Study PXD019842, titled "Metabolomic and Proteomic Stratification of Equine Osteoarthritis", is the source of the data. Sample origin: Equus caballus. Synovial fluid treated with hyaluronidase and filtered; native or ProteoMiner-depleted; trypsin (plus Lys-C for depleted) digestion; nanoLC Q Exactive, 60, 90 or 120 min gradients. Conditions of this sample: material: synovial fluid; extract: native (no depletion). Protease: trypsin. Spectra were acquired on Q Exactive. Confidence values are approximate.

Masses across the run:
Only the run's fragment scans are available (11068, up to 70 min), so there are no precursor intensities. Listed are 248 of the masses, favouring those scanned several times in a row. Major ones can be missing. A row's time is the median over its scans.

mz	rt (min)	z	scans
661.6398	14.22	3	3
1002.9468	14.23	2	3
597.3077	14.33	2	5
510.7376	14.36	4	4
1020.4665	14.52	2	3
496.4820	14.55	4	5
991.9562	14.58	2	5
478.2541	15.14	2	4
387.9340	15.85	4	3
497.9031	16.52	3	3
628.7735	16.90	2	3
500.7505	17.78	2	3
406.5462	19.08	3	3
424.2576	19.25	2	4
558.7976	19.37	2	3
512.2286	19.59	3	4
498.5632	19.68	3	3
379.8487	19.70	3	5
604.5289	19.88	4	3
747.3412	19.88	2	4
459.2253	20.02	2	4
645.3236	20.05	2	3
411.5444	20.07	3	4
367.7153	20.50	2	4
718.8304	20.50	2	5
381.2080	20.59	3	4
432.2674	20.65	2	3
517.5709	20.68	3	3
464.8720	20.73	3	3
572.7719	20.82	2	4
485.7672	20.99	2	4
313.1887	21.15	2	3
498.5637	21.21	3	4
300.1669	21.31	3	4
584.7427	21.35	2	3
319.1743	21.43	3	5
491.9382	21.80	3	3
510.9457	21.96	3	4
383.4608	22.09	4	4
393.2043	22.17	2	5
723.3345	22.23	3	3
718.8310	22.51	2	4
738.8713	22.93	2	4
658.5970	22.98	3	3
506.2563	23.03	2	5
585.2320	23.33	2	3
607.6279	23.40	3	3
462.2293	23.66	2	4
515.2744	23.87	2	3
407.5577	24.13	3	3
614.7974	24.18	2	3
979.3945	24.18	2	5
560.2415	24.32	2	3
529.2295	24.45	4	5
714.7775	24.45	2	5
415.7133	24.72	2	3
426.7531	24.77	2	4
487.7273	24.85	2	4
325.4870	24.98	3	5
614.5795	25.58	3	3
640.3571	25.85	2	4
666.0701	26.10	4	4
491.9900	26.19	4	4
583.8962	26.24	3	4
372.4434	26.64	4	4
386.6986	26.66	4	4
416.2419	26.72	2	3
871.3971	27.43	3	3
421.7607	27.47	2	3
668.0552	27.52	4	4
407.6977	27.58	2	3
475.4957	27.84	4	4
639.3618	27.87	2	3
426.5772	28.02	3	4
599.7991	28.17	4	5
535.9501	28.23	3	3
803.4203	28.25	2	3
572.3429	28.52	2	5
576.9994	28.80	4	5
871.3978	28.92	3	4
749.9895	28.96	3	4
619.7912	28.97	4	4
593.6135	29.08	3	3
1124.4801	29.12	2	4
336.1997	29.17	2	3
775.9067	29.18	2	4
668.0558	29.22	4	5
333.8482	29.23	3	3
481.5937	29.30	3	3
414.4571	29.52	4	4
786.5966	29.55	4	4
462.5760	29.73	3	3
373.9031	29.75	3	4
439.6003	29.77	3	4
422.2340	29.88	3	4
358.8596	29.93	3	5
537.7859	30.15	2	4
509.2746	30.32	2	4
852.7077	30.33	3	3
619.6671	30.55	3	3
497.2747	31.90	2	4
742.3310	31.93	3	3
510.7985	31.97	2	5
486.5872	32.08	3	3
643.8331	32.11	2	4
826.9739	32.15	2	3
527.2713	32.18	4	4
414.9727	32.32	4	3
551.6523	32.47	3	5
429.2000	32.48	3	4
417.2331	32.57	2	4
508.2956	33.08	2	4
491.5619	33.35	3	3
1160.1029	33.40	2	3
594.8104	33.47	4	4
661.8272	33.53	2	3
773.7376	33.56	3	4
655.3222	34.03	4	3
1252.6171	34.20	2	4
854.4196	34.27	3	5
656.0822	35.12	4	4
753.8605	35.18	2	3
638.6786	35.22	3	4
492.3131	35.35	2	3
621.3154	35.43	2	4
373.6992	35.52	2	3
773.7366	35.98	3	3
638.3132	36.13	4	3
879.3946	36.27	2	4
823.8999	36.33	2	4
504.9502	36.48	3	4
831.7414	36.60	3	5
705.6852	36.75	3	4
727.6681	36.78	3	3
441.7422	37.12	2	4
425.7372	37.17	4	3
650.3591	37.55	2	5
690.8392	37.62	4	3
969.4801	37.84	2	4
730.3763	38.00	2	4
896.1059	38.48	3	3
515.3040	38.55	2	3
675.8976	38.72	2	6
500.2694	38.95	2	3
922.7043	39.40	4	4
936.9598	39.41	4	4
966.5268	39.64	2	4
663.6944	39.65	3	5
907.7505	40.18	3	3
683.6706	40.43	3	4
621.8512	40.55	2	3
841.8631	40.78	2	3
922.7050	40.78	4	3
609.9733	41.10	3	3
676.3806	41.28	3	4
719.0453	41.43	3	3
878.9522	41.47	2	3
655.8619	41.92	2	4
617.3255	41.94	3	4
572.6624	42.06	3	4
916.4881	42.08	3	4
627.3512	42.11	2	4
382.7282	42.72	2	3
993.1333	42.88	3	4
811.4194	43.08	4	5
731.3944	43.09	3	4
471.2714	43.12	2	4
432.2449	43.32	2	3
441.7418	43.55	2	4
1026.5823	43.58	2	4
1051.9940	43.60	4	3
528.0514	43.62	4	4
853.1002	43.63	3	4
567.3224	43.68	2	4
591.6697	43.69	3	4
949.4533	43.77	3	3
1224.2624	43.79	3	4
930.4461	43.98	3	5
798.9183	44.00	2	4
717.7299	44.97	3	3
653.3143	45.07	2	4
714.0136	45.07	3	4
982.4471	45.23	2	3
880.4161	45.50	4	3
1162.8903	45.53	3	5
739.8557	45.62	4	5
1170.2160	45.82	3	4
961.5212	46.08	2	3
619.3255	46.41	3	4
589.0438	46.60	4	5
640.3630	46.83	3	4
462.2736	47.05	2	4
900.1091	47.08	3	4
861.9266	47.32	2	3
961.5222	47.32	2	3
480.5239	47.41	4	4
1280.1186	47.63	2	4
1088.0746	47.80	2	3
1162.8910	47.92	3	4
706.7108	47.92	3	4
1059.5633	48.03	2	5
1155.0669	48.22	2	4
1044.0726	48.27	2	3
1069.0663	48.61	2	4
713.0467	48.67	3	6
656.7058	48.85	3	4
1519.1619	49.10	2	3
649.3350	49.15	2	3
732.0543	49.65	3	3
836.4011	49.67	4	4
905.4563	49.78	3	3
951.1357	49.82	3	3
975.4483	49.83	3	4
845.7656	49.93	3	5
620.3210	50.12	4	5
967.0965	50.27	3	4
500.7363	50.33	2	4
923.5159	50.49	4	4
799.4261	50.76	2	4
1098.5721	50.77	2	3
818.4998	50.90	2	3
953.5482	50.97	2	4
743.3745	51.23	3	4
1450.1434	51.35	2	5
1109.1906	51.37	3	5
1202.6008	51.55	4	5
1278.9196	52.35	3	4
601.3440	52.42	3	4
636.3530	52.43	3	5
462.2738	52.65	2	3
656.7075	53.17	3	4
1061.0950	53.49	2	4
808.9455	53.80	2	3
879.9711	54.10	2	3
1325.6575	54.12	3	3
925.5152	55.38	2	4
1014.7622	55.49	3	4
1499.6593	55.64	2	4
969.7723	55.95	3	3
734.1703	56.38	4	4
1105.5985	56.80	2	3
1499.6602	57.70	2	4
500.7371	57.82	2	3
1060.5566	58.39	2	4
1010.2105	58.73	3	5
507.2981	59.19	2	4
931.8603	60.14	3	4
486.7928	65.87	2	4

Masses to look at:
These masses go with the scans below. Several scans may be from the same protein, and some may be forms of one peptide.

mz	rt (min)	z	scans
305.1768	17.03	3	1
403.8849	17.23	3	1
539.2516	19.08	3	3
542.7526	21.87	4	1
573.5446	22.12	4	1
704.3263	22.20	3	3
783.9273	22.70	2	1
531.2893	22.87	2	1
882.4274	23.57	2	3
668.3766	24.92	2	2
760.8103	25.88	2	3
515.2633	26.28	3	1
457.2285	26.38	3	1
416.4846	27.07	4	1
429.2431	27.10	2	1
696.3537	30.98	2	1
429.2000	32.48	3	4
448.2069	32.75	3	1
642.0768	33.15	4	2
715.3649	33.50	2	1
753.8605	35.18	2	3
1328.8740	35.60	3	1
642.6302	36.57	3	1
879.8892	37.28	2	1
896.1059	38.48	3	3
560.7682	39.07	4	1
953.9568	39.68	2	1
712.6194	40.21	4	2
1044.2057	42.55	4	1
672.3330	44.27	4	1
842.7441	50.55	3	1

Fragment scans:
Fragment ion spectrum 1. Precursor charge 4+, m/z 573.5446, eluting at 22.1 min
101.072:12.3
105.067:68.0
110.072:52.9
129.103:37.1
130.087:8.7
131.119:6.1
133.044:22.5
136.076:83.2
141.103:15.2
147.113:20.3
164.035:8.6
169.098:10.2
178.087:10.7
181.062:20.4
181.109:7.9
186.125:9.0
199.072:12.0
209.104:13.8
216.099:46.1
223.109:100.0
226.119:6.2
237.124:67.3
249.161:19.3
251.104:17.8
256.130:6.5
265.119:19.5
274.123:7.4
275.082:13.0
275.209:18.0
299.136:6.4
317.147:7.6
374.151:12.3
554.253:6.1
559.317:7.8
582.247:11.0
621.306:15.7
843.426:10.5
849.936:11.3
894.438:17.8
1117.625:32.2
Explained peaks:
101.072	immonium Q
110.072	immonium H
129.103	y1-H2O+
130.087	y1-NH3+
133.044	immonium C(cam)
136.076	immonium Y
147.113	y1+
199.072	b2-NH3+
216.099	b2+
256.130	internal-PAS
275.209	y2+
299.136	b3-H2O+
317.147	b3+
374.151	internal-C(cam)NV
559.317	y10++
849.936	y15++
1117.625	y10+
Match: SQTYIC(cam)NVAHPASSTK(cam)VDKK
Confidence in the match: doubtful, 25%
Competing matches: SQTYIC(cam)NVAHPASSTKVD(cam)KK (doubtful, 10%)
Too few site-determining ions to place the modification firmly.
From: Immunoglobulin heavy constant mu (IGHM, A0A5F5PLA4), if the peptide is right

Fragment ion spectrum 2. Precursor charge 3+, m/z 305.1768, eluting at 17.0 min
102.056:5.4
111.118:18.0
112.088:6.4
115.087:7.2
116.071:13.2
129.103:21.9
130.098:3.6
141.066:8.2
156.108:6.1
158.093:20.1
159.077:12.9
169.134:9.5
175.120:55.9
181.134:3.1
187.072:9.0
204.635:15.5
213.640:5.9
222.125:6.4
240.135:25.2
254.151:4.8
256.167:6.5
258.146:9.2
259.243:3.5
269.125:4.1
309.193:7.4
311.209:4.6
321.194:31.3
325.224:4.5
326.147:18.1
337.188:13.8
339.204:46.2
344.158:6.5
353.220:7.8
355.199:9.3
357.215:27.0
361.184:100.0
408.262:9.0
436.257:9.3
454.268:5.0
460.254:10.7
Explained peaks:
102.056	a1+
112.088	immonium R-NH3
158.093	y1-NH3+
159.077	internal-GE-CO
175.120	y1+
187.072	internal-GE
240.135	b2-H2O+
254.151	internal-PVG
258.146	b2+
325.224	internal-KVP
339.204	b3-H2O+
344.158	y3-NH3+
353.220	internal-VPVG
357.215	b3+
361.184	y3+
436.257	b4-H2O+
454.268	b4+
460.254	y4+
Match: EKVPVGER
Confidence in the match: confident, 99%
From: Haptoglobin (LOC100067869, F6XWM5)

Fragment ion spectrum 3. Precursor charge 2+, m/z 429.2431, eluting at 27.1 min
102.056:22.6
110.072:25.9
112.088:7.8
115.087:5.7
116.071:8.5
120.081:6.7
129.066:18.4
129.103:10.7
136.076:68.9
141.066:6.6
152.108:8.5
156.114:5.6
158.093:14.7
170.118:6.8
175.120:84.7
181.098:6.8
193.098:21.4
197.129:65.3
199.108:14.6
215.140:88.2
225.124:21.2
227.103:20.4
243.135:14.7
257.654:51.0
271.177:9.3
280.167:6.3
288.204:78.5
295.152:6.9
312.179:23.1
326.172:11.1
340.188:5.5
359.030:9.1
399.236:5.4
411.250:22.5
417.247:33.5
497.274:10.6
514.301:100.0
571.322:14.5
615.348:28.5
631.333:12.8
Explained peaks:
102.056	a1+
112.088	immonium R-NH3
158.093	y1-NH3+
175.120	y1+
181.098	internal-TP-H2O
199.108	internal-TP
215.140	a2+
225.124	b2-H2O+
227.103	internal-PE
243.135	b2+
257.654	y4++
271.177	y2-NH3+
288.204	y2+
326.172	b3-H2O+
340.188	internal-PEL
399.236	y3-H2O+
417.247	y3+
497.274	y4-NH3+
514.301	y4+
615.348	y5+
Match: ELTPELR
Confidence in the match: confident, 99%
From: Lipocalin 2 (LCN2, A0A9L0SLH9)

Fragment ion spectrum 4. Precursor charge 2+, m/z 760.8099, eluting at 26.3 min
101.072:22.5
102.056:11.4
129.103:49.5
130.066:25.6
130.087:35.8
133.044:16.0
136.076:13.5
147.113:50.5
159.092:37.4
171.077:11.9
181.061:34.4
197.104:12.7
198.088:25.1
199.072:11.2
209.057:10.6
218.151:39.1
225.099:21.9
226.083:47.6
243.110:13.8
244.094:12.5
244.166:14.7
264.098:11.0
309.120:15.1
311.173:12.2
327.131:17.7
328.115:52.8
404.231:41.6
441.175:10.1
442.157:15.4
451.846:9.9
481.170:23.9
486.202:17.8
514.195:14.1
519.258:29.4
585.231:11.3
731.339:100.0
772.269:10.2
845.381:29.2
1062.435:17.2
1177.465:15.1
Explained peaks:
101.072	a1+
129.103	y1-H2O+
130.087	y1-NH3+
133.044	immonium C(cam)
147.113	y1+
159.092	immonium W
218.151	y2+
225.099	b2-H2O+
226.083	b2-NH3+
243.110	b2+
327.131	b3-NH3+
328.115	internal-PDD
404.231	y3+
441.175	b4-H2O+
442.157	b4-NH3+
514.195	internal-PDDW
519.258	y4+
585.231	internal-PDDWA
731.339	y6+
772.269	b7-H2O+
845.381	y7+
1062.435	y9+
1177.465	y10+
Match: QNTDGC(cam)NPDDWAK
Confidence in the match: confident, 99%
From: a variant or close relative of Serotransferrin (TF, P27425)

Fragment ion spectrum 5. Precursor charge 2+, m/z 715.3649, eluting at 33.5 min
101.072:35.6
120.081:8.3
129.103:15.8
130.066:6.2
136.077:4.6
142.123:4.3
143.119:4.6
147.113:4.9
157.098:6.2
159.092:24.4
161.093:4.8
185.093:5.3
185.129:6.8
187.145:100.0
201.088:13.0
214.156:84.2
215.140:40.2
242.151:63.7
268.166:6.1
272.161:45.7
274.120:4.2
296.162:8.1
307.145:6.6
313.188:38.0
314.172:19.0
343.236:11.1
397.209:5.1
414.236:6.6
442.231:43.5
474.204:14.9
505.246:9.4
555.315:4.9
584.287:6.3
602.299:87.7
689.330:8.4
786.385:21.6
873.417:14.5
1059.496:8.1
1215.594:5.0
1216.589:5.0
Explained peaks:
129.103	y1-H2O+
147.113	y1+
157.098	internal-GV
159.092	immonium W
185.093	internal-SP
187.145	a2+
215.140	b2+
272.161	b3+
274.120	internal-WS
296.162	internal-PPT
307.145	y2+
505.246	y4+
584.287	y5-H2O+
602.299	y5+
689.330	y6+
786.385	y7+
873.417	y8+
1059.496	y9+
1215.594	y11+
1216.589	y11+ M+1
Match: TIGVWSPSPPTC(cam)K
Confidence in the match: confident, 99%
From: Complement component 4 binding protein alpha (C4BPA, A0A3Q2HVB6)

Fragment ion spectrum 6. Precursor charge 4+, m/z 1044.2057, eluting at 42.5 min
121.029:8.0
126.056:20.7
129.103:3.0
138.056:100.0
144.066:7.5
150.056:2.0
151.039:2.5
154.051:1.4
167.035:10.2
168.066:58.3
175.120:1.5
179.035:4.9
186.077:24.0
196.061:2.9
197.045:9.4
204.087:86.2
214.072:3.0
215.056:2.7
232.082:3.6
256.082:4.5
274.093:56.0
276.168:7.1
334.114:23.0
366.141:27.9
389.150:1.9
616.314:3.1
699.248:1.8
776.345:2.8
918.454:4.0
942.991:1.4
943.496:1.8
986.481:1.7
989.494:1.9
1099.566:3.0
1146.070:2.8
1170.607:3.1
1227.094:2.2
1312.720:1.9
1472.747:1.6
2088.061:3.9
Explained peaks:
138.056	HexNAc fragment
144.066	HexNAc fragment
168.066	HexNAc-2H2O
175.120	y1+
186.077	HexNAc-H2O
204.087	HexNAc
274.093	NeuAc-H2O
276.168	y2+
366.141	HexHexNAc
389.150	internal-C(cam)LD
616.314	b5+
776.345	b6+
942.991	Y0++
943.496	Y0++ M+1
986.481	b8+
1099.566	b9+
1146.070	Y2++
1170.607	b10+
1227.094	Y3++
2088.061	Y1+
Match: KVC(cam)LDC(cam)PLLAPLNDTR plus an N-glycan near 2288 Da; its composition is open, taking the precursor as the M+1 isotope peak
Confidence in the match: fairly confident, 90%
From: Alpha-2-HS-glycoprotein (AHSG, A0A5F5Q0V8)

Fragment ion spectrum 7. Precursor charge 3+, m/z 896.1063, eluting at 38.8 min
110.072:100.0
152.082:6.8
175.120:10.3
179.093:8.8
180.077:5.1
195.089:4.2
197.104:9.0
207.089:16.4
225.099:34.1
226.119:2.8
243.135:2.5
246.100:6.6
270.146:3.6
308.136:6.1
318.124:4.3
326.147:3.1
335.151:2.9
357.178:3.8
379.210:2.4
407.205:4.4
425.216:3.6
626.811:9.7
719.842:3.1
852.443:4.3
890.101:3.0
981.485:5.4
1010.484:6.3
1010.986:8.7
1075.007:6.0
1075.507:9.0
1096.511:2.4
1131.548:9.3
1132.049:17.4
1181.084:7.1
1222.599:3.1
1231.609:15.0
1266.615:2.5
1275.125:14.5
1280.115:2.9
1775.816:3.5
Explained peaks:
110.072	immonium H
175.120	y1+
197.104	a2+
207.089	b2-H2O+
225.099	b2+
226.119	internal-PQ
243.135	internal-LE
308.136	b3-H2O+
318.124	y2-NH3+
326.147	b3+
335.151	y2+
357.178	internal-LEN
407.205	b4-H2O+
425.216	b4+
626.811	y9++
719.842	y11++
852.443	y6+
890.101	precursor-H2O+++
981.485	y7+
1010.484	y16++
1010.986	y16++ M+1
1075.007	y17++
1075.507	y17++ M+1
1096.511	y8+
1131.548	y18++
1132.049	y18++ M+1
1181.084	y19++
1222.599	y20-H2O++
1231.609	y20++
1266.615	y21-NH3++
1275.125	y21++
1775.816	y14-NH3+
Match: HSTVLENLPQEADRDEYQLLC(cam)R
Confidence in the match: confident, 99%
From: Serotransferrin (TF, P27425)

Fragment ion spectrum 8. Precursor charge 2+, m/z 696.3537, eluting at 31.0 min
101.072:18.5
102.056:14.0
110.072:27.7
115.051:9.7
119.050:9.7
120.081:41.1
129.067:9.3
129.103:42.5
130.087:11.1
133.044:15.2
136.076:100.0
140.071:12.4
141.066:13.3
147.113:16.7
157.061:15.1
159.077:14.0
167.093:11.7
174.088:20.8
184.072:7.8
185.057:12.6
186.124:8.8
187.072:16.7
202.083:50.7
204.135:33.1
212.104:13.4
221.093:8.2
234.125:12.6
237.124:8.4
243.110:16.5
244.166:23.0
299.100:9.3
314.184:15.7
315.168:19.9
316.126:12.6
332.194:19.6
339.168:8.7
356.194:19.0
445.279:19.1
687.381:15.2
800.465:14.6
Explained peaks:
101.072	immonium Q
120.081	immonium F
129.103	y1-H2O+
130.087	y1-NH3+
147.113	y1+
174.088	a2+
184.072	b2-H2O+
185.057	b2-NH3+
186.124	y2-H2O+
202.083	b2+
204.135	y2+
299.100	b3-NH3+
314.184	y3-H2O+
315.168	y3-NH3+
316.126	b3+
332.194	y3+
356.194	internal-LNQ
445.279	y4+
687.381	y6+
800.465	y7+
Match: NSNFQ(deam)LNQLQGK
Confidence in the match: leaning, 75%
Competing matches: NSN(deam)FQLNQLQGK (doubtful, 20%)
Too few site-determining ions to place the modification firmly.
From: Serotransferrin (TF, P27425)

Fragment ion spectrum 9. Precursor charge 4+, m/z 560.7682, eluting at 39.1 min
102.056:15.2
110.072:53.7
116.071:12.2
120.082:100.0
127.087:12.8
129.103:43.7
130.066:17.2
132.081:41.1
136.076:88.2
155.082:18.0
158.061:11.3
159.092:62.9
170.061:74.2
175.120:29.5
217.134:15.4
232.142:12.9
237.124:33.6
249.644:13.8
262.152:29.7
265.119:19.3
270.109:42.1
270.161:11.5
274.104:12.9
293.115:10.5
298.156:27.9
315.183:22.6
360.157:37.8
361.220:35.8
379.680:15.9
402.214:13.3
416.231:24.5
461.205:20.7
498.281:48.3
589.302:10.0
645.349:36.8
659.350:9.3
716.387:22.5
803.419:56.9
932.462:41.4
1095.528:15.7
Explained peaks:
102.056	immonium E
110.072	immonium H
120.082	immonium F
127.087	internal-PG-CO
136.076	immonium Y
155.082	internal-PG
159.092	immonium W
175.120	y1+
237.124	internal-TY-CO
249.644	y4++
262.152	y2+
265.119	internal-TY
270.109	internal-DPG
274.104	internal-GDT
293.115	internal-YE
298.156	b2-NH3+
315.183	b2+
360.157	internal-PFD
361.220	y3+
379.680	b6-NH3++
402.214	y7++
416.231	b3+
461.205	internal-TPFD
498.281	y4+
645.349	y5+
716.387	y6+
803.419	y7+
932.462	y8+
1095.528	y9+
Match: WKTPFDPGDTYESAFHVSR
Confidence in the match: confident, 99%
From: Serpin family A member 3 (SERPINA3, F6ZLR1)

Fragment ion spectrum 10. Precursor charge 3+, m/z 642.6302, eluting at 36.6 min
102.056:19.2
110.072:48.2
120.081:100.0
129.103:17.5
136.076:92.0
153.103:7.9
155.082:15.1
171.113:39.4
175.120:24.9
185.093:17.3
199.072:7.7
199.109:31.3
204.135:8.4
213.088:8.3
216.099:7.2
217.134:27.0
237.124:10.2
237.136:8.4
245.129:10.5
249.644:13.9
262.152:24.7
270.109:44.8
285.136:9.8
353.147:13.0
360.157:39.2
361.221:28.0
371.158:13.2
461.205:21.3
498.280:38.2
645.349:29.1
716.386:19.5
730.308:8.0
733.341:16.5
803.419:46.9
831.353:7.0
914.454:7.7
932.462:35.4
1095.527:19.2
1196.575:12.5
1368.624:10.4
Against scan 9, the neutral mass is about 314.17 Da lighter. The peaks in common include scan 9's y3+, y4+, y4++, y5+, y6+, y7+, y8+ and y9+.
Explained peaks:
102.056	immonium E
110.072	immonium H
120.081	immonium F
136.076	immonium Y
155.082	internal-PG
171.113	a2+
175.120	y1+
185.093	internal-DP-CO
199.109	b2+
213.088	internal-DP
217.134	internal-PF-CO
237.136	internal-HV
245.129	internal-PF
249.644	y4++
262.152	y2+
270.109	internal-DPG
285.136	internal-FH
360.157	internal-PFD
361.221	y3+
371.158	internal-PGDT
461.205	b4+
498.280	y4+
645.349	y5+
716.386	y6+
730.308	b7+
733.341	y13++
803.419	y7+
831.353	b8+
914.454	y8-H2O+
932.462	y8+
1095.527	y9+
1196.575	y10+
1368.624	y12+
Match: TPFDPGDTYESAFHVSR
Confidence in the match: confident, 99%
From: Serpin family A member 3 (SERPINA3, F6ZLR1)

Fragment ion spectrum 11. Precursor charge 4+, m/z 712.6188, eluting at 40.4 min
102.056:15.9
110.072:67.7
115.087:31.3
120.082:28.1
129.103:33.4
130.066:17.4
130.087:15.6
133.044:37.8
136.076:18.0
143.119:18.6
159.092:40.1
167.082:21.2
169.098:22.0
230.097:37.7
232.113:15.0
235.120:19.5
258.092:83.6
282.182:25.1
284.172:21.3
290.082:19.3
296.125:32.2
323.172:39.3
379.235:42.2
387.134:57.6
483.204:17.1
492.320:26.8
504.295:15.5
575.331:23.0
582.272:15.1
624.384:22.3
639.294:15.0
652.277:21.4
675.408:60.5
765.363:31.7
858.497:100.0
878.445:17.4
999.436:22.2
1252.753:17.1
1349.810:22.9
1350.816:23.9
Explained peaks:
102.056	immonium E
110.072	immonium H
129.103	y1-H2O+
130.087	y1-NH3+
133.044	immonium C(cam)
159.092	immonium W
282.182	internal-PAL
284.172	y2+
323.172	internal-PPQ
379.235	internal-PPAL
387.134	internal-PC(cam)E
483.204	internal-PPQC(cam)
492.320	internal-PPALI
504.295	internal-PHGVL
575.331	internal-PHGVLA
582.272	internal-PPQC(cam)V
624.384	y6+
639.294	internal-PPQC(cam)VG
652.277	internal-PC(cam)EPPA
675.408	y13++
858.497	y8+
999.436	b9+
1252.753	y12+
1349.810	y13+
1350.816	y13+ M+1
Match: WSSPPQC(cam)VGIPC(cam)EPPALIPHGVLAHK
Confidence in the match: tentative, 60%
From: Complement factor H (CFH, F7E3H8), if the peptide is right

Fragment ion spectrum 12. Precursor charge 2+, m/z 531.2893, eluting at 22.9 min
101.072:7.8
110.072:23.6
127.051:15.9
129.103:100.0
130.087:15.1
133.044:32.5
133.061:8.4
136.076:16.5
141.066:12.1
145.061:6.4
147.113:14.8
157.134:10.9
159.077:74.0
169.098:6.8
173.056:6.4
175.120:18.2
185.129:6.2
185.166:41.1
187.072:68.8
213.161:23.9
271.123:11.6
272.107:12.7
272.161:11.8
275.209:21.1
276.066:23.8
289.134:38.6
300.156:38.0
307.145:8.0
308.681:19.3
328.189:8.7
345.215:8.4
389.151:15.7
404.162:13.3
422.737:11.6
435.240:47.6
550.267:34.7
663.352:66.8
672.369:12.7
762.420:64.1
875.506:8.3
Explained peaks:
129.103	y1-H2O+
130.087	y1-NH3+
133.044	immonium C(cam)
147.113	y1+
157.134	internal-AI-CO
159.077	a2+
185.129	internal-AI
185.166	internal-IV-CO
187.072	b2+
213.161	internal-IV
272.161	a3+
275.209	y2+
276.066	internal-DC(cam)
289.134	internal-C(cam)K
300.156	b3+
328.189	internal-VLD
389.151	internal-LDC(cam)
404.162	internal-DC(cam)K
435.240	y3+
550.267	y4+
663.352	y5+
762.420	y6+
875.506	y7+
Match: DAIVLDC(cam)KK
Confidence in the match: confident, 99%
From: Complement component 4 binding protein alpha (C4BPA, A0A3Q2HVB6)

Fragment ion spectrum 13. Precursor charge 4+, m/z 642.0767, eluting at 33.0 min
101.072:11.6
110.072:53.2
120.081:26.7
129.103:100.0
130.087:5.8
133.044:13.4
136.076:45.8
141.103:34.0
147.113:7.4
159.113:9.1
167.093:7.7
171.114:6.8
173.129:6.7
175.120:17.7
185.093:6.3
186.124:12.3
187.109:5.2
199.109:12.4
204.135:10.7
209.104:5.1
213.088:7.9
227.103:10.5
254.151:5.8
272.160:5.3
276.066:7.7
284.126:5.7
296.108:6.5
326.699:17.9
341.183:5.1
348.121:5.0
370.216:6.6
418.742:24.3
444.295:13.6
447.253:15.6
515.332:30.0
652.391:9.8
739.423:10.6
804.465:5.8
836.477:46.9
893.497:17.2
Explained peaks:
110.072	immonium H
133.044	immonium C(cam)
136.076	immonium Y
159.113	internal-SV-CO
171.114	internal-AV
175.120	y1+
185.093	internal-PS
187.109	internal-SV
199.109	b2-NH3+
209.104	internal-HA
254.151	internal-LAS-H2O
272.160	internal-LAS
276.066	internal-DC(cam)
326.699	y6++
370.216	y7++
418.742	y8++
444.295	y4+
515.332	y5+
652.391	y6+
739.423	y7+
836.477	y8+
Match: KSVDEYK(cam)DC(cam)YLASIPSHAVVAR
Confidence in the match: doubtful, 10%
Competing matches: KSVDE(cam)YKDC(cam)YLASIPSHAVVAR (doubtful, 5%); KSVDEYKD(cam)C(cam)YLASIPSHAVVAR (doubtful, 5%); KSVD(cam)EYKDC(cam)YLASIPSHAVVAR (doubtful, 5%)
Too few site-determining ions to place the modification firmly.
From: Serotransferrin (TF, P27425), if the peptide is right

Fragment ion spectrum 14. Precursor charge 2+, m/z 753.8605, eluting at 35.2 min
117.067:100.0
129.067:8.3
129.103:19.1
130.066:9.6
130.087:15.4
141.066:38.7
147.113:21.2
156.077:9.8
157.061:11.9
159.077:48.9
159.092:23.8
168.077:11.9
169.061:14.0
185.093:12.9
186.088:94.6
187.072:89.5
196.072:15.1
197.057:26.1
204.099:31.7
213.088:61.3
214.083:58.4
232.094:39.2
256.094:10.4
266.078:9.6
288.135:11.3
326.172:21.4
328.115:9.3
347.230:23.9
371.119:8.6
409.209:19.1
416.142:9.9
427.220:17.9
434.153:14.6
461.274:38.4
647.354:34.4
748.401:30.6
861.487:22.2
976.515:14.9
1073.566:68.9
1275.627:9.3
Explained peaks:
117.067	a1+
129.103	y1-H2O+
130.087	y1-NH3+
147.113	y1+
159.092	immonium W
185.093	internal-DP-CO
204.099	a2+
213.088	internal-DP
214.083	b2-H2O+
232.094	b2+
288.135	internal-TW
326.172	internal-PDL
328.115	internal-DPD
347.230	y3+
416.142	b4-H2O+
427.220	internal-PDLT
434.153	b4+
461.274	y4+
647.354	y5+
748.401	y6+
861.487	y7+
976.515	y8+
1073.566	y9+
1275.627	y11+
Match: (cam)-SSSDPDLTWNSLK
Confidence in the match: leaning, 70%
From: Serotransferrin (TF, P27425), if the peptide is right

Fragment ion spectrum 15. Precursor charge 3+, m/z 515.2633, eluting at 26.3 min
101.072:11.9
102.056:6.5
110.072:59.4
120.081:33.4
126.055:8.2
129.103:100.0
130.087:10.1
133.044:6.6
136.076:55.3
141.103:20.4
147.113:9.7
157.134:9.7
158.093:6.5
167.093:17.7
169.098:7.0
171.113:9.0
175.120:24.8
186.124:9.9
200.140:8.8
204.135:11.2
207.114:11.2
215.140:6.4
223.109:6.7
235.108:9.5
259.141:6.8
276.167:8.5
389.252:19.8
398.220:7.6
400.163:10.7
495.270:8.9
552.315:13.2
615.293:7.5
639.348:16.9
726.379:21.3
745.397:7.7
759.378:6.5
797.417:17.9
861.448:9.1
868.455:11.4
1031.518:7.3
Explained peaks:
110.072	immonium H
120.081	immonium F
129.103	y1-H2O+
130.087	y1-NH3+
147.113	y1+
186.124	y2-H2O+
204.135	y2+
398.220	y3+
400.163	internal-DFH
495.270	y4+
615.293	b5+
Match: SKDFHLFSSPH(cam)GK
Confidence in the match: tentative, 40%
From: Serotransferrin (TF, P27425), if the peptide is right

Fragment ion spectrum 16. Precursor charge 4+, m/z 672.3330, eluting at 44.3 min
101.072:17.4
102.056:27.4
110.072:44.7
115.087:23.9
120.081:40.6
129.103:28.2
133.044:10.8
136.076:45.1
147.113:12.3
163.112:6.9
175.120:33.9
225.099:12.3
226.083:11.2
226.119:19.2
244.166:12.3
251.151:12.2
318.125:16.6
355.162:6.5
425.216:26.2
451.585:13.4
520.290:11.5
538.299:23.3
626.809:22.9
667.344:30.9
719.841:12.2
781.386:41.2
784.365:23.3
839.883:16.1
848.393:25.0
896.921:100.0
The same neutral mass as scan 7, at another charge, but 5 min later. Shared peaks include that scan's b2+, b4+, y1+, y9++ and y11++.
Explained peaks:
101.072	immonium Q
102.056	immonium E
110.072	immonium H
133.044	immonium C(cam)
136.076	immonium Y
175.120	y1+
225.099	b2+
226.119	internal-PQ
318.125	y2-NH3+
355.162	internal-PQE
425.216	b4+
520.290	b5-H2O+
538.299	b5+
626.809	y9++
667.344	b6+
719.841	y11++
781.386	b7+
784.365	y12++
839.883	y13-NH3++
848.393	y13++
896.921	y14++
Match: HSTVLENLPQEADRDEYQLLC(cam)R
Confidence in the match: confident, 99%
From: Serotransferrin (TF, P27425)

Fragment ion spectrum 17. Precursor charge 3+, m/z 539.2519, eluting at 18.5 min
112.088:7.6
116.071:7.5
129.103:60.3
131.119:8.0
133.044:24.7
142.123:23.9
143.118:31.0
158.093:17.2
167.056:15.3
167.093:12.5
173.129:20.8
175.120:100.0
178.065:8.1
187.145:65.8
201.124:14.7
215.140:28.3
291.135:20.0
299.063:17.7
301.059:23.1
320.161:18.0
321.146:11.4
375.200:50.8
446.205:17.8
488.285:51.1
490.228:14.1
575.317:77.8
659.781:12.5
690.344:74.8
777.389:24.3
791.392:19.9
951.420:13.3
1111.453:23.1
Explained peaks: none
Match: no confident match

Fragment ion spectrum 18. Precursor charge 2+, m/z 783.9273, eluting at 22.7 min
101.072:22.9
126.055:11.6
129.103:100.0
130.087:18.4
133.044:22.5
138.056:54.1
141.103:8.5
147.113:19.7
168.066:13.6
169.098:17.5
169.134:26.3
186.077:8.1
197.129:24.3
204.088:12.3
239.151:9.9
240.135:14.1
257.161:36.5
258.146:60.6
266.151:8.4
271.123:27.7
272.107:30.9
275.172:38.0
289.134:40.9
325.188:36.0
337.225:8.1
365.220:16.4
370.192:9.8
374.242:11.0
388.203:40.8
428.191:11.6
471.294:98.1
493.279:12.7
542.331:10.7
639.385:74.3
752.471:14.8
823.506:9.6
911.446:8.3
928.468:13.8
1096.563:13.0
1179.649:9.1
Explained peaks:
101.072	immonium Q
129.103	y1-H2O+
130.087	y1-NH3+
133.044	a1+
141.103	internal-PA-CO
147.113	y1+
169.098	internal-PA
169.134	internal-PV-CO
197.129	internal-PV
257.161	y2-H2O+
258.146	y2-NH3+
266.151	internal-PAP
271.123	b2-H2O+
272.107	b2-NH3+
275.172	y2+
289.134	b2+
325.188	internal-PVQ
365.220	internal-PAPV
370.192	b3-H2O+
374.242	y3+
388.203	b3+
428.191	internal-NNQA
471.294	y4+
493.279	internal-PAPVQ
542.331	y5+
639.385	y6+
752.471	y7+
823.506	y8+
911.446	b8-NH3+
928.468	b8+
1096.563	b10+
1179.649	y11+
Match: C(cam)KVNNQALPAPVQK
Confidence in the match: confident, 99%
From: a variant or close relative of Immunoglobulin heavy constant mu (IGHM, A0A5F5PLA4)

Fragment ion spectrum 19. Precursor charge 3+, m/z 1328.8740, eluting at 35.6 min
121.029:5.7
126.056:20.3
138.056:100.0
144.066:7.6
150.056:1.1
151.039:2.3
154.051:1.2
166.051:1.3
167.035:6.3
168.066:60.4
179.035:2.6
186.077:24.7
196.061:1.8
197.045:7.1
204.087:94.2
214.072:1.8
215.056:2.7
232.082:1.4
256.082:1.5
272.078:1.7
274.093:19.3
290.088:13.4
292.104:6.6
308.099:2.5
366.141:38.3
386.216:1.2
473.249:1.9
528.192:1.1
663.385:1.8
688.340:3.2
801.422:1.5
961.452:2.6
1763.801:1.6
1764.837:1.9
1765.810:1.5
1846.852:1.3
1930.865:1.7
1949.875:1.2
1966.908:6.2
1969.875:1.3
Explained peaks: none
Match: unknown

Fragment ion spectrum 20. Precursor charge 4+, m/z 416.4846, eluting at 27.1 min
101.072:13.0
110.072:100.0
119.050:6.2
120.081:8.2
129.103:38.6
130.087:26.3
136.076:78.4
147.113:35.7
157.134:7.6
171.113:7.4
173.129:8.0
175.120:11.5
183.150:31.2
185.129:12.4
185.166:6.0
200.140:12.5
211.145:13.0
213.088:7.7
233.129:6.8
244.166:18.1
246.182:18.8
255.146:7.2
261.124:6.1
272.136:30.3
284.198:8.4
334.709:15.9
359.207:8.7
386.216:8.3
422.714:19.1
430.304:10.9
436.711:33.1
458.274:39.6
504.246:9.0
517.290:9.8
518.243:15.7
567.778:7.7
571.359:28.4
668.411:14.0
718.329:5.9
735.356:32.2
Explained peaks:
101.072	immonium Q
110.072	immonium H
129.103	y1-H2O+
130.087	y1-NH3+
136.076	immonium Y
147.113	y1+
157.134	internal-AL-CO
171.113	internal-VA
185.129	internal-AL
213.088	internal-DP
246.182	y2+
272.136	b2+
284.198	internal-VAL
430.304	y4+
436.711	b7++
518.243	b8++
567.778	b9++
718.329	b6-NH3+
735.356	b6+
Match: RDPQTHHYVVALVK
Confidence in the match: confident, 99%
From: a variant or close relative of Serotransferrin (TF, P27425)
Looks chimeric with: YPIVSPR [z=2] - y1+ 175.120, b2+ 261.124, y3+ 359.207, y4+ 458.274, y5+ 571.359, y6+ 668.411

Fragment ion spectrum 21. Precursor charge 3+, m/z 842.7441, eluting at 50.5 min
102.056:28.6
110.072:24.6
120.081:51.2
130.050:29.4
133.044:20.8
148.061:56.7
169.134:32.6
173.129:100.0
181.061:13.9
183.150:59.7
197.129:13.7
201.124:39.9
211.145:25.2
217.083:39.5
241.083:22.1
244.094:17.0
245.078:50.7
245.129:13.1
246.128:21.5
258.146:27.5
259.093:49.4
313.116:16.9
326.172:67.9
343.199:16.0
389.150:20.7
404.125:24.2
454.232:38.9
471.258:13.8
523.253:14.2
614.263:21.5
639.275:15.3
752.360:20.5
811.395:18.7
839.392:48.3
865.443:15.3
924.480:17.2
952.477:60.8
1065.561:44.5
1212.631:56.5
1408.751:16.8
Explained peaks:
102.056	immonium E
110.072	immonium H
120.081	immonium F
130.050	y1-H2O+
133.044	immonium C(cam)
148.061	y1+
169.134	internal-PV-CO
173.129	a2+
183.150	internal-PI-CO
197.129	internal-PV
201.124	b2+
211.145	internal-PI
217.083	internal-TD
244.094	internal-DQ
245.078	internal-DE
245.129	internal-FP
258.146	b3+
259.093	y2-H2O+
326.172	internal-PID
389.150	internal-C(cam)ID
404.125	internal-DQC(cam)
454.232	internal-PIDQ
614.263	internal-PIDQC(cam)
811.395	a8+
839.392	b8+
924.480	a9+
952.477	b9+
1065.561	b10+
1212.631	b11+
1408.751	b13+
Match: SLGLTDDHIIFPVPIDQC(cam)IDEE
Confidence in the match: fairly confident, 90%
From: Lipocalin 2 (LCN2, A0A9L0SLH9)

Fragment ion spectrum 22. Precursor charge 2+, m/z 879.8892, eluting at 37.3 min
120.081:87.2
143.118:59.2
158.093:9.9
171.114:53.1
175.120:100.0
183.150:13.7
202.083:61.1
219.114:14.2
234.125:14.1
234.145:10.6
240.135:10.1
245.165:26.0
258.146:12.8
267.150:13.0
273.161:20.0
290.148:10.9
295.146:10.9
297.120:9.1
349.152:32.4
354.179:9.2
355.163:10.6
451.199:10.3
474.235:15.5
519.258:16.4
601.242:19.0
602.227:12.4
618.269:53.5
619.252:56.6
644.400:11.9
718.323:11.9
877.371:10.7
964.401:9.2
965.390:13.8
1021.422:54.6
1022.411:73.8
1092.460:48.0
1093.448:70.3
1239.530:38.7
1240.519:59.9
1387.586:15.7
Explained peaks: none
Match: no confident match

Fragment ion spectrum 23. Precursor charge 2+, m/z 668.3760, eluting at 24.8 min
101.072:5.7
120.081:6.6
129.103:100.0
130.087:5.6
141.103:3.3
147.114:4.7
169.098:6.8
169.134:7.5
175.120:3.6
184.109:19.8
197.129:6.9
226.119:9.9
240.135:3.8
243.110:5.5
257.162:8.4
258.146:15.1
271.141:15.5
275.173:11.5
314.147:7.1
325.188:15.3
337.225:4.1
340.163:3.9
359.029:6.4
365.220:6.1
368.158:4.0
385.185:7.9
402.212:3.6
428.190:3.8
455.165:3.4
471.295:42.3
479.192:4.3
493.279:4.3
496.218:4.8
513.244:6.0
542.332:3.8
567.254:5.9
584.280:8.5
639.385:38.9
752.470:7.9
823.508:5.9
Against scan 18, the neutral mass is about 231.10 Da lighter. The peaks in common include scan 18's y1+, y2+, y4+, y5+, y6+, y7+ and y8+.
Explained peaks:
101.072	immonium Q
129.103	a1+
130.087	y1-NH3+
141.103	internal-PA-CO
147.114	y1+
169.098	internal-PA
169.134	internal-PV-CO
197.129	internal-PV
243.110	internal-NQ
257.162	y2-H2O+
258.146	y2-NH3+
271.141	b2+
275.173	y2+
314.147	internal-NQA
325.188	internal-PVQ
365.220	internal-PAPV
368.158	b3-NH3+
385.185	b3+
428.190	internal-NNQA
471.295	y4+
493.279	internal-PAPVQ
496.218	b4-NH3+
513.244	b4+
542.332	y5+
567.254	b5-NH3+
584.280	b5+
639.385	y6+
752.470	y7+
823.508	y8+
Match: (cam)-VNNQALPAPVQK
Confidence in the match: leaning, 70%
From: a variant or close relative of Immunoglobulin heavy constant mu (IGHM, A0A5F5PLA4), if the peptide is right

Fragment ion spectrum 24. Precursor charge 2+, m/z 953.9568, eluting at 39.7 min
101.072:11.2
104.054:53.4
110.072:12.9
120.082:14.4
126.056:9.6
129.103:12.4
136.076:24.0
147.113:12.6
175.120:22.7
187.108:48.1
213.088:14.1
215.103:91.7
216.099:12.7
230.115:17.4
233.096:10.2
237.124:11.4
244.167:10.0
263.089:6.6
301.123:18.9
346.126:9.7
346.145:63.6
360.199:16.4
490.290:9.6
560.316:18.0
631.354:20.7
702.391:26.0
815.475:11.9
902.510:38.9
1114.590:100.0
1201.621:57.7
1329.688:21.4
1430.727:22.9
Explained peaks:
101.072	immonium Q
104.054	immonium M
175.120	y1+
187.108	a2+
213.088	internal-PD
215.103	b2+
216.099	internal-QS
230.115	internal-TQ
233.096	internal-MT
263.089	internal-MM
346.145	b3+
360.199	y3+
560.316	y5+
631.354	y6+
702.391	y7+
815.475	y8+
902.510	y9+
1114.590	y11+
1201.621	y12+
1329.688	y13+
1430.727	y14+
Match: DVMMTQSPDSLAASLGQR
Confidence in the match: confident, 99%
From: Ig-like domain-containing protein (A0A9L0T8T8)

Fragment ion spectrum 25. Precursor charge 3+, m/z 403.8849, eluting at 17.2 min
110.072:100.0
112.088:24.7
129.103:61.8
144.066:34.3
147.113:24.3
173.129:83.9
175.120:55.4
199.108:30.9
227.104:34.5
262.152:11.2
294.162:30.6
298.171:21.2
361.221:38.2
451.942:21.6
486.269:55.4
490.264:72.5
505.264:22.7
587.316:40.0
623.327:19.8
Explained peaks:
110.072	immonium H
112.088	immonium R-NH3
173.129	a2+
175.120	y1+
199.108	internal-PE-CO
227.104	internal-PE
262.152	y2+
294.162	y5++
361.221	y3+
486.269	b4+
490.264	y4+
505.264	y8++
587.316	y5+
623.327	b5+
Match: SLERHPEVSR
Confidence in the match: confident, 99%
From: Versican core protein (VCAN, A0A5F5PVK6)

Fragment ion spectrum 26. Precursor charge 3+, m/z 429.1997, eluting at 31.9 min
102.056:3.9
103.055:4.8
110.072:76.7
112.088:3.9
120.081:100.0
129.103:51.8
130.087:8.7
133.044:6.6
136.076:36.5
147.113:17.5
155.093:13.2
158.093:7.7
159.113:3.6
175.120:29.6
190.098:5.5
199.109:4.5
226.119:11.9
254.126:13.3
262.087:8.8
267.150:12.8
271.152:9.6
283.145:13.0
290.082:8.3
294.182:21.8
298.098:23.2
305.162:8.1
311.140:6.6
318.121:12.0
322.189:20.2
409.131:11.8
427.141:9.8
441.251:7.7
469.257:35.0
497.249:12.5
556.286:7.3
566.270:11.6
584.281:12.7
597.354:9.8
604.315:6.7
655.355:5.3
Explained peaks:
102.056	immonium E
110.072	immonium H
112.088	immonium R-NH3
120.081	immonium F
133.044	immonium C(cam)
158.093	y1-NH3+
175.120	y1+
262.087	internal-C(cam)E-CO
290.082	internal-C(cam)E
298.098	b2+
305.162	y2-NH3+
322.189	y2+
409.131	b3-H2O+
427.141	b3+
469.257	y3+
597.354	y4+
Match: HC(cam)EFDKFFR
Confidence in the match: confident, 99%
From: Serotransferrin (TF, P27425)
Looks chimeric with: NRPESVYFFK [z=3] - y1+ 147.113, b2+ 271.152, y2+ 294.182, y3+ 441.251, b4+ 497.249, b5+ 584.281, y4+ 604.315

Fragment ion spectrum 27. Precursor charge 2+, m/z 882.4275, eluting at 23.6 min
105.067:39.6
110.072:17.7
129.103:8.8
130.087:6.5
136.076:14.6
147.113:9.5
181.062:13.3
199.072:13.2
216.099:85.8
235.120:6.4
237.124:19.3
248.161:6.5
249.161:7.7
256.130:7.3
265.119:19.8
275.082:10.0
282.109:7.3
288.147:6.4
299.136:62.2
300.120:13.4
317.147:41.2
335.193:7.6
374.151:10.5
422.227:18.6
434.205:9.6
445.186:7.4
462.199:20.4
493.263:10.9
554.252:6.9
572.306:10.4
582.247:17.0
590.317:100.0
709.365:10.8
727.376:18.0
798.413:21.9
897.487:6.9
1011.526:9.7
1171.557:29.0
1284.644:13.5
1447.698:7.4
Explained peaks:
110.072	immonium H
129.103	y1-H2O+
130.087	y1-NH3+
136.076	immonium Y
147.113	y1+
199.072	b2-NH3+
216.099	b2+
235.120	internal-HP
237.124	internal-TY-CO
248.161	y2+
256.130	internal-PAS
265.119	internal-TY
275.082	internal-C(cam)N
299.136	b3-H2O+
300.120	b3-NH3+
317.147	b3+
335.193	y3+
374.151	internal-C(cam)NV
422.227	y4+
445.186	internal-C(cam)NVA
462.199	b4-H2O+
493.263	y5+
572.306	y6-H2O+
590.317	y6+
709.365	y7-H2O+
727.376	y7+
798.413	y8+
897.487	y9+
1011.526	y10+
1171.557	y11+
1284.644	y12+
1447.698	y13+
Match: SQTYIC(cam)NVAHPASSTK
Confidence in the match: confident, 99%
From: Immunoglobulin heavy constant mu (IGHM, A0A5F5PLA4)

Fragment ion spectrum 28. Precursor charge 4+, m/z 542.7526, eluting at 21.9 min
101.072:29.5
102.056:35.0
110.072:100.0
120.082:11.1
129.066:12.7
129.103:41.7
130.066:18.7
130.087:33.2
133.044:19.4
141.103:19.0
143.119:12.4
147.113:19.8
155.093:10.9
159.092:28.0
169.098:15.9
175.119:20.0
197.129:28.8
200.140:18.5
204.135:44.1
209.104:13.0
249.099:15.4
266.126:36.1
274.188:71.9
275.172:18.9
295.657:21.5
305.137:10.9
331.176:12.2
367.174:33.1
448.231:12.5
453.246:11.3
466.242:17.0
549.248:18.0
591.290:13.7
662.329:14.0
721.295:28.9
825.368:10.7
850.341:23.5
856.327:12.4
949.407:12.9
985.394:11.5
Explained peaks:
101.072	immonium Q
110.072	immonium H
129.103	y1-H2O+
130.087	y1-NH3+
147.113	y1+
159.092	immonium W
200.140	y2-H2O+
249.099	b2-NH3+
266.126	b2+
367.174	b3+
448.231	b4-H2O+
466.242	b4+
825.368	b14++
Match: HQTVE(cam)QNTDGRNPDDWAK
Confidence in the match: doubtful, 15%
Competing matches: HQTVEQNTD(cam)GRNPDDWAK (doubtful, 10%); HQTVEQNTDGRNPD(cam)DWAK (doubtful, 10%)
Too few site-determining ions to place the modification firmly.
From: Serotransferrin (TF, P27425), if the peptide is right

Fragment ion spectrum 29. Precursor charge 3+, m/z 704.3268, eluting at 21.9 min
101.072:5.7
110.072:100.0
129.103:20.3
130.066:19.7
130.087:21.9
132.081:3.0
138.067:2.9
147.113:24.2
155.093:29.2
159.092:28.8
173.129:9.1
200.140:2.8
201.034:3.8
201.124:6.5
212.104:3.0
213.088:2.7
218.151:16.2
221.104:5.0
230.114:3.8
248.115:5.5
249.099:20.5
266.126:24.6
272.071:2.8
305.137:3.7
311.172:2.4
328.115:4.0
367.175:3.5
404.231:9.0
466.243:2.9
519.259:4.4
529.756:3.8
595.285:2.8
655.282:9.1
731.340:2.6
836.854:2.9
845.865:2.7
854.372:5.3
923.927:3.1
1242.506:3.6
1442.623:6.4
Explained peaks:
101.072	immonium Q
110.072	immonium H
129.103	y1-H2O+
130.087	y1-NH3+
147.113	y1+
159.092	immonium W
200.140	y2-H2O+
201.124	y2-NH3+
212.104	internal-NP
213.088	internal-PD
218.151	y2+
230.114	internal-QT
248.115	b2-H2O+
249.099	b2-NH3+
266.126	b2+
328.115	internal-PDD
367.175	b3+
404.231	y3+
466.243	b4+
519.259	y4+
529.756	y9++
595.285	b5+
731.340	y6+
845.865	b15-NH3++
854.372	b15++
Match: HQTVEQNTDGRNPDDWAK
Confidence in the match: confident, 99%
From: Serotransferrin (TF, P27425)

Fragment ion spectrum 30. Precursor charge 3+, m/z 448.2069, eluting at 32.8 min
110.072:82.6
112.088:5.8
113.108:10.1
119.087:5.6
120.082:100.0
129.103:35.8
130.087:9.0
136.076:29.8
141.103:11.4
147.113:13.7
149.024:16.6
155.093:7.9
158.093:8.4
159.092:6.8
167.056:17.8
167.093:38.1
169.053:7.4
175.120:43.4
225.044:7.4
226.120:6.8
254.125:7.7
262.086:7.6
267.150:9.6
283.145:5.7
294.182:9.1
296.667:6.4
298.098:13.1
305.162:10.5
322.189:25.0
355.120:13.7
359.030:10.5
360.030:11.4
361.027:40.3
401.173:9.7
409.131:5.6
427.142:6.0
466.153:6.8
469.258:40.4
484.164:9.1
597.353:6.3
Explained peaks:
110.072	immonium H
112.088	immonium R-NH3
120.082	immonium F
158.093	y1-NH3+
167.093	a1+
175.120	y1+
305.162	y2-NH3+
322.189	y2+
355.120	b2+
466.153	b3-H2O+
469.258	y3+
484.164	b3+
597.353	y4+
Match: (cam)-HC(cam)EFDKFFR
Confidence in the match: doubtful, 35%
Competing matches: H(cam)C(cam)EFDKFFR (doubtful, 20%); HC(cam)EFD(cam)KFFR (doubtful, 10%); HC(cam)E(cam)FDKFFR (doubtful, 5%)
Too few site-determining ions to place the modification firmly.
From: Serotransferrin (TF, P27425), if the peptide is right

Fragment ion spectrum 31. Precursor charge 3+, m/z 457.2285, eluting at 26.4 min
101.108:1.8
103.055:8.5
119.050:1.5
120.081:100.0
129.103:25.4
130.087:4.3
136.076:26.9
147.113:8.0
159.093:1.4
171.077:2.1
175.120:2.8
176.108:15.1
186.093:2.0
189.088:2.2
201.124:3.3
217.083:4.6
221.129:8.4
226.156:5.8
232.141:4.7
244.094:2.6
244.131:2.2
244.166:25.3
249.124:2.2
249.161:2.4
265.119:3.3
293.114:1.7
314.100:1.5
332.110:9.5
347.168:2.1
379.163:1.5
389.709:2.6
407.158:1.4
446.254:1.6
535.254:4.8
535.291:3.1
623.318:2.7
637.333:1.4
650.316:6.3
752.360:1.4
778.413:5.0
Explained peaks:
101.108	immonium K
120.081	immonium F
129.103	y1-H2O+
130.087	y1-NH3+
136.076	immonium Y
147.113	y1+
265.119	a2+
293.114	b2+
389.709	y6++
446.254	y7++
650.316	y5+
778.413	y6+
Match: YEGEIKSFPD(cam)K
Confidence in the match: tentative, 50%
Competing matches: YEGEIKSFD(cam)PK (doubtful, 10%); YEGEIK(cam)SFPDK (doubtful, 5%)
From: LINE-1 retrotransposable element ORF1 protein (A0A9L0R2Q2), if the peptide is right

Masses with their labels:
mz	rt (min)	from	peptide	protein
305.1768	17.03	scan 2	EKVPVGER	Haptoglobin (F6XWM5)
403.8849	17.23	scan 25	SLERHPEVSR	VCAN
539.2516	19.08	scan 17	unlabelled	-
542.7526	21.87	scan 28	HQTVE(cam)QNTDGRNPDDWAK (only a guess)	TF, if the peptide is right
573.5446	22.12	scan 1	SQTYIC(cam)NVAHPASSTK(cam)VDKK (only a guess)	IGHM, if the peptide is right
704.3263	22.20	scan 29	HQTVEQNTDGRNPDDWAK	TF
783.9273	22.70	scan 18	C(cam)KVNNQALPAPVQK	a variant or close relative of IGHM
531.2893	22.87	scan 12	DAIVLDC(cam)KK	C4BPA
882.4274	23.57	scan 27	SQTYIC(cam)NVAHPASSTK	IGHM
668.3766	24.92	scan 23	(cam)-VNNQALPAPVQK (uncertain)	a variant or close relative of IGHM, if the peptide is right
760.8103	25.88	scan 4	QNTDGC(cam)NPDDWAK	a variant or close relative of TF
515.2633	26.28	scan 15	SKDFHLFSSPH(cam)GK (only a guess)	TF, if the peptide is right
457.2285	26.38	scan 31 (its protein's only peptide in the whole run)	YEGEIKSFPD(cam)K (only a guess)	LINE-1 retrotransposable element ORF1 protein (A0A9L0R2Q2), if the peptide is right (rests on one peptide)
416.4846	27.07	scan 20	RDPQTHHYVVALVK	a variant or close relative of TF
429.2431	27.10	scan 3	ELTPELR	LCN2
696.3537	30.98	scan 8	NSNFQ(deam)LNQLQGK (site uncertain)	TF
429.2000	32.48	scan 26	HC(cam)EFDKFFR	TF
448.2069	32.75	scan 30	(cam)-HC(cam)EFDKFFR (only a guess)	TF, if the peptide is right
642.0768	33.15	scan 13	KSVDEYK(cam)DC(cam)YLASIPSHAVVAR (only a guess)	TF, if the peptide is right
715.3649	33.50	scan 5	TIGVWSPSPPTC(cam)K	C4BPA
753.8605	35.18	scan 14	(cam)-SSSDPDLTWNSLK (uncertain)	TF, if the peptide is right
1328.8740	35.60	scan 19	unlabelled	-
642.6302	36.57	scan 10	TPFDPGDTYESAFHVSR	SERPINA3
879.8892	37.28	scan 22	unlabelled	-
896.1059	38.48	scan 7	HSTVLENLPQEADRDEYQLLC(cam)R	TF
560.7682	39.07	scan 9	WKTPFDPGDTYESAFHVSR	SERPINA3
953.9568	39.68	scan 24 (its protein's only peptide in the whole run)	DVMMTQSPDSLAASLGQR	Ig-like domain-containing protein (A0A9L0T8T8) (rests on one peptide)
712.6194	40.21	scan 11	WSSPPQC(cam)VGIPC(cam)EPPALIPHGVLAHK (uncertain)	CFH, if the peptide is right
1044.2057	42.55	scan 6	KVC(cam)LDC(cam)PLLAPLNDTR with an N-glycan of about 2288 Da, composition not settled, taking the precursor as the M+1 isotope peak	AHSG
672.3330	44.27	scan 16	HSTVLENLPQEADRDEYQLLC(cam)R	TF
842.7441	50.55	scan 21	SLGLTDDHIIFPVPIDQC(cam)IDEE	LCN2

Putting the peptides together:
- Scans 3 and 21: 2 peptides of Lipocalin 2 (LCN2, A0A9L0SLH9). These scans cover residues 271-277 and 286-307 of its 307 residues.
- Scans 4, 7, 8, 16, 20, 26 and 29: 6 peptides of Serotransferrin (TF, P27425) or of its close relatives. Scans 13, 14, 15, 28 and 30 may belong here too.
- Scans 5 and 12: 2 peptides of Complement component 4 binding protein alpha (C4BPA, A0A3Q2HVB6). These scans cover residues 341-353 and 379-387 of its 714 residues.
- Scans 9 and 10: 2 peptides of Serpin family A member 3 (SERPINA3, F6ZLR1). These scans cover residues 267-285 of its 474 residues.
- Scans 18 and 27: 2 peptides of Immunoglobulin heavy constant mu (IGHM, A0A5F5PLA4) or of its close relatives. Scans 1 and 23 may belong here too.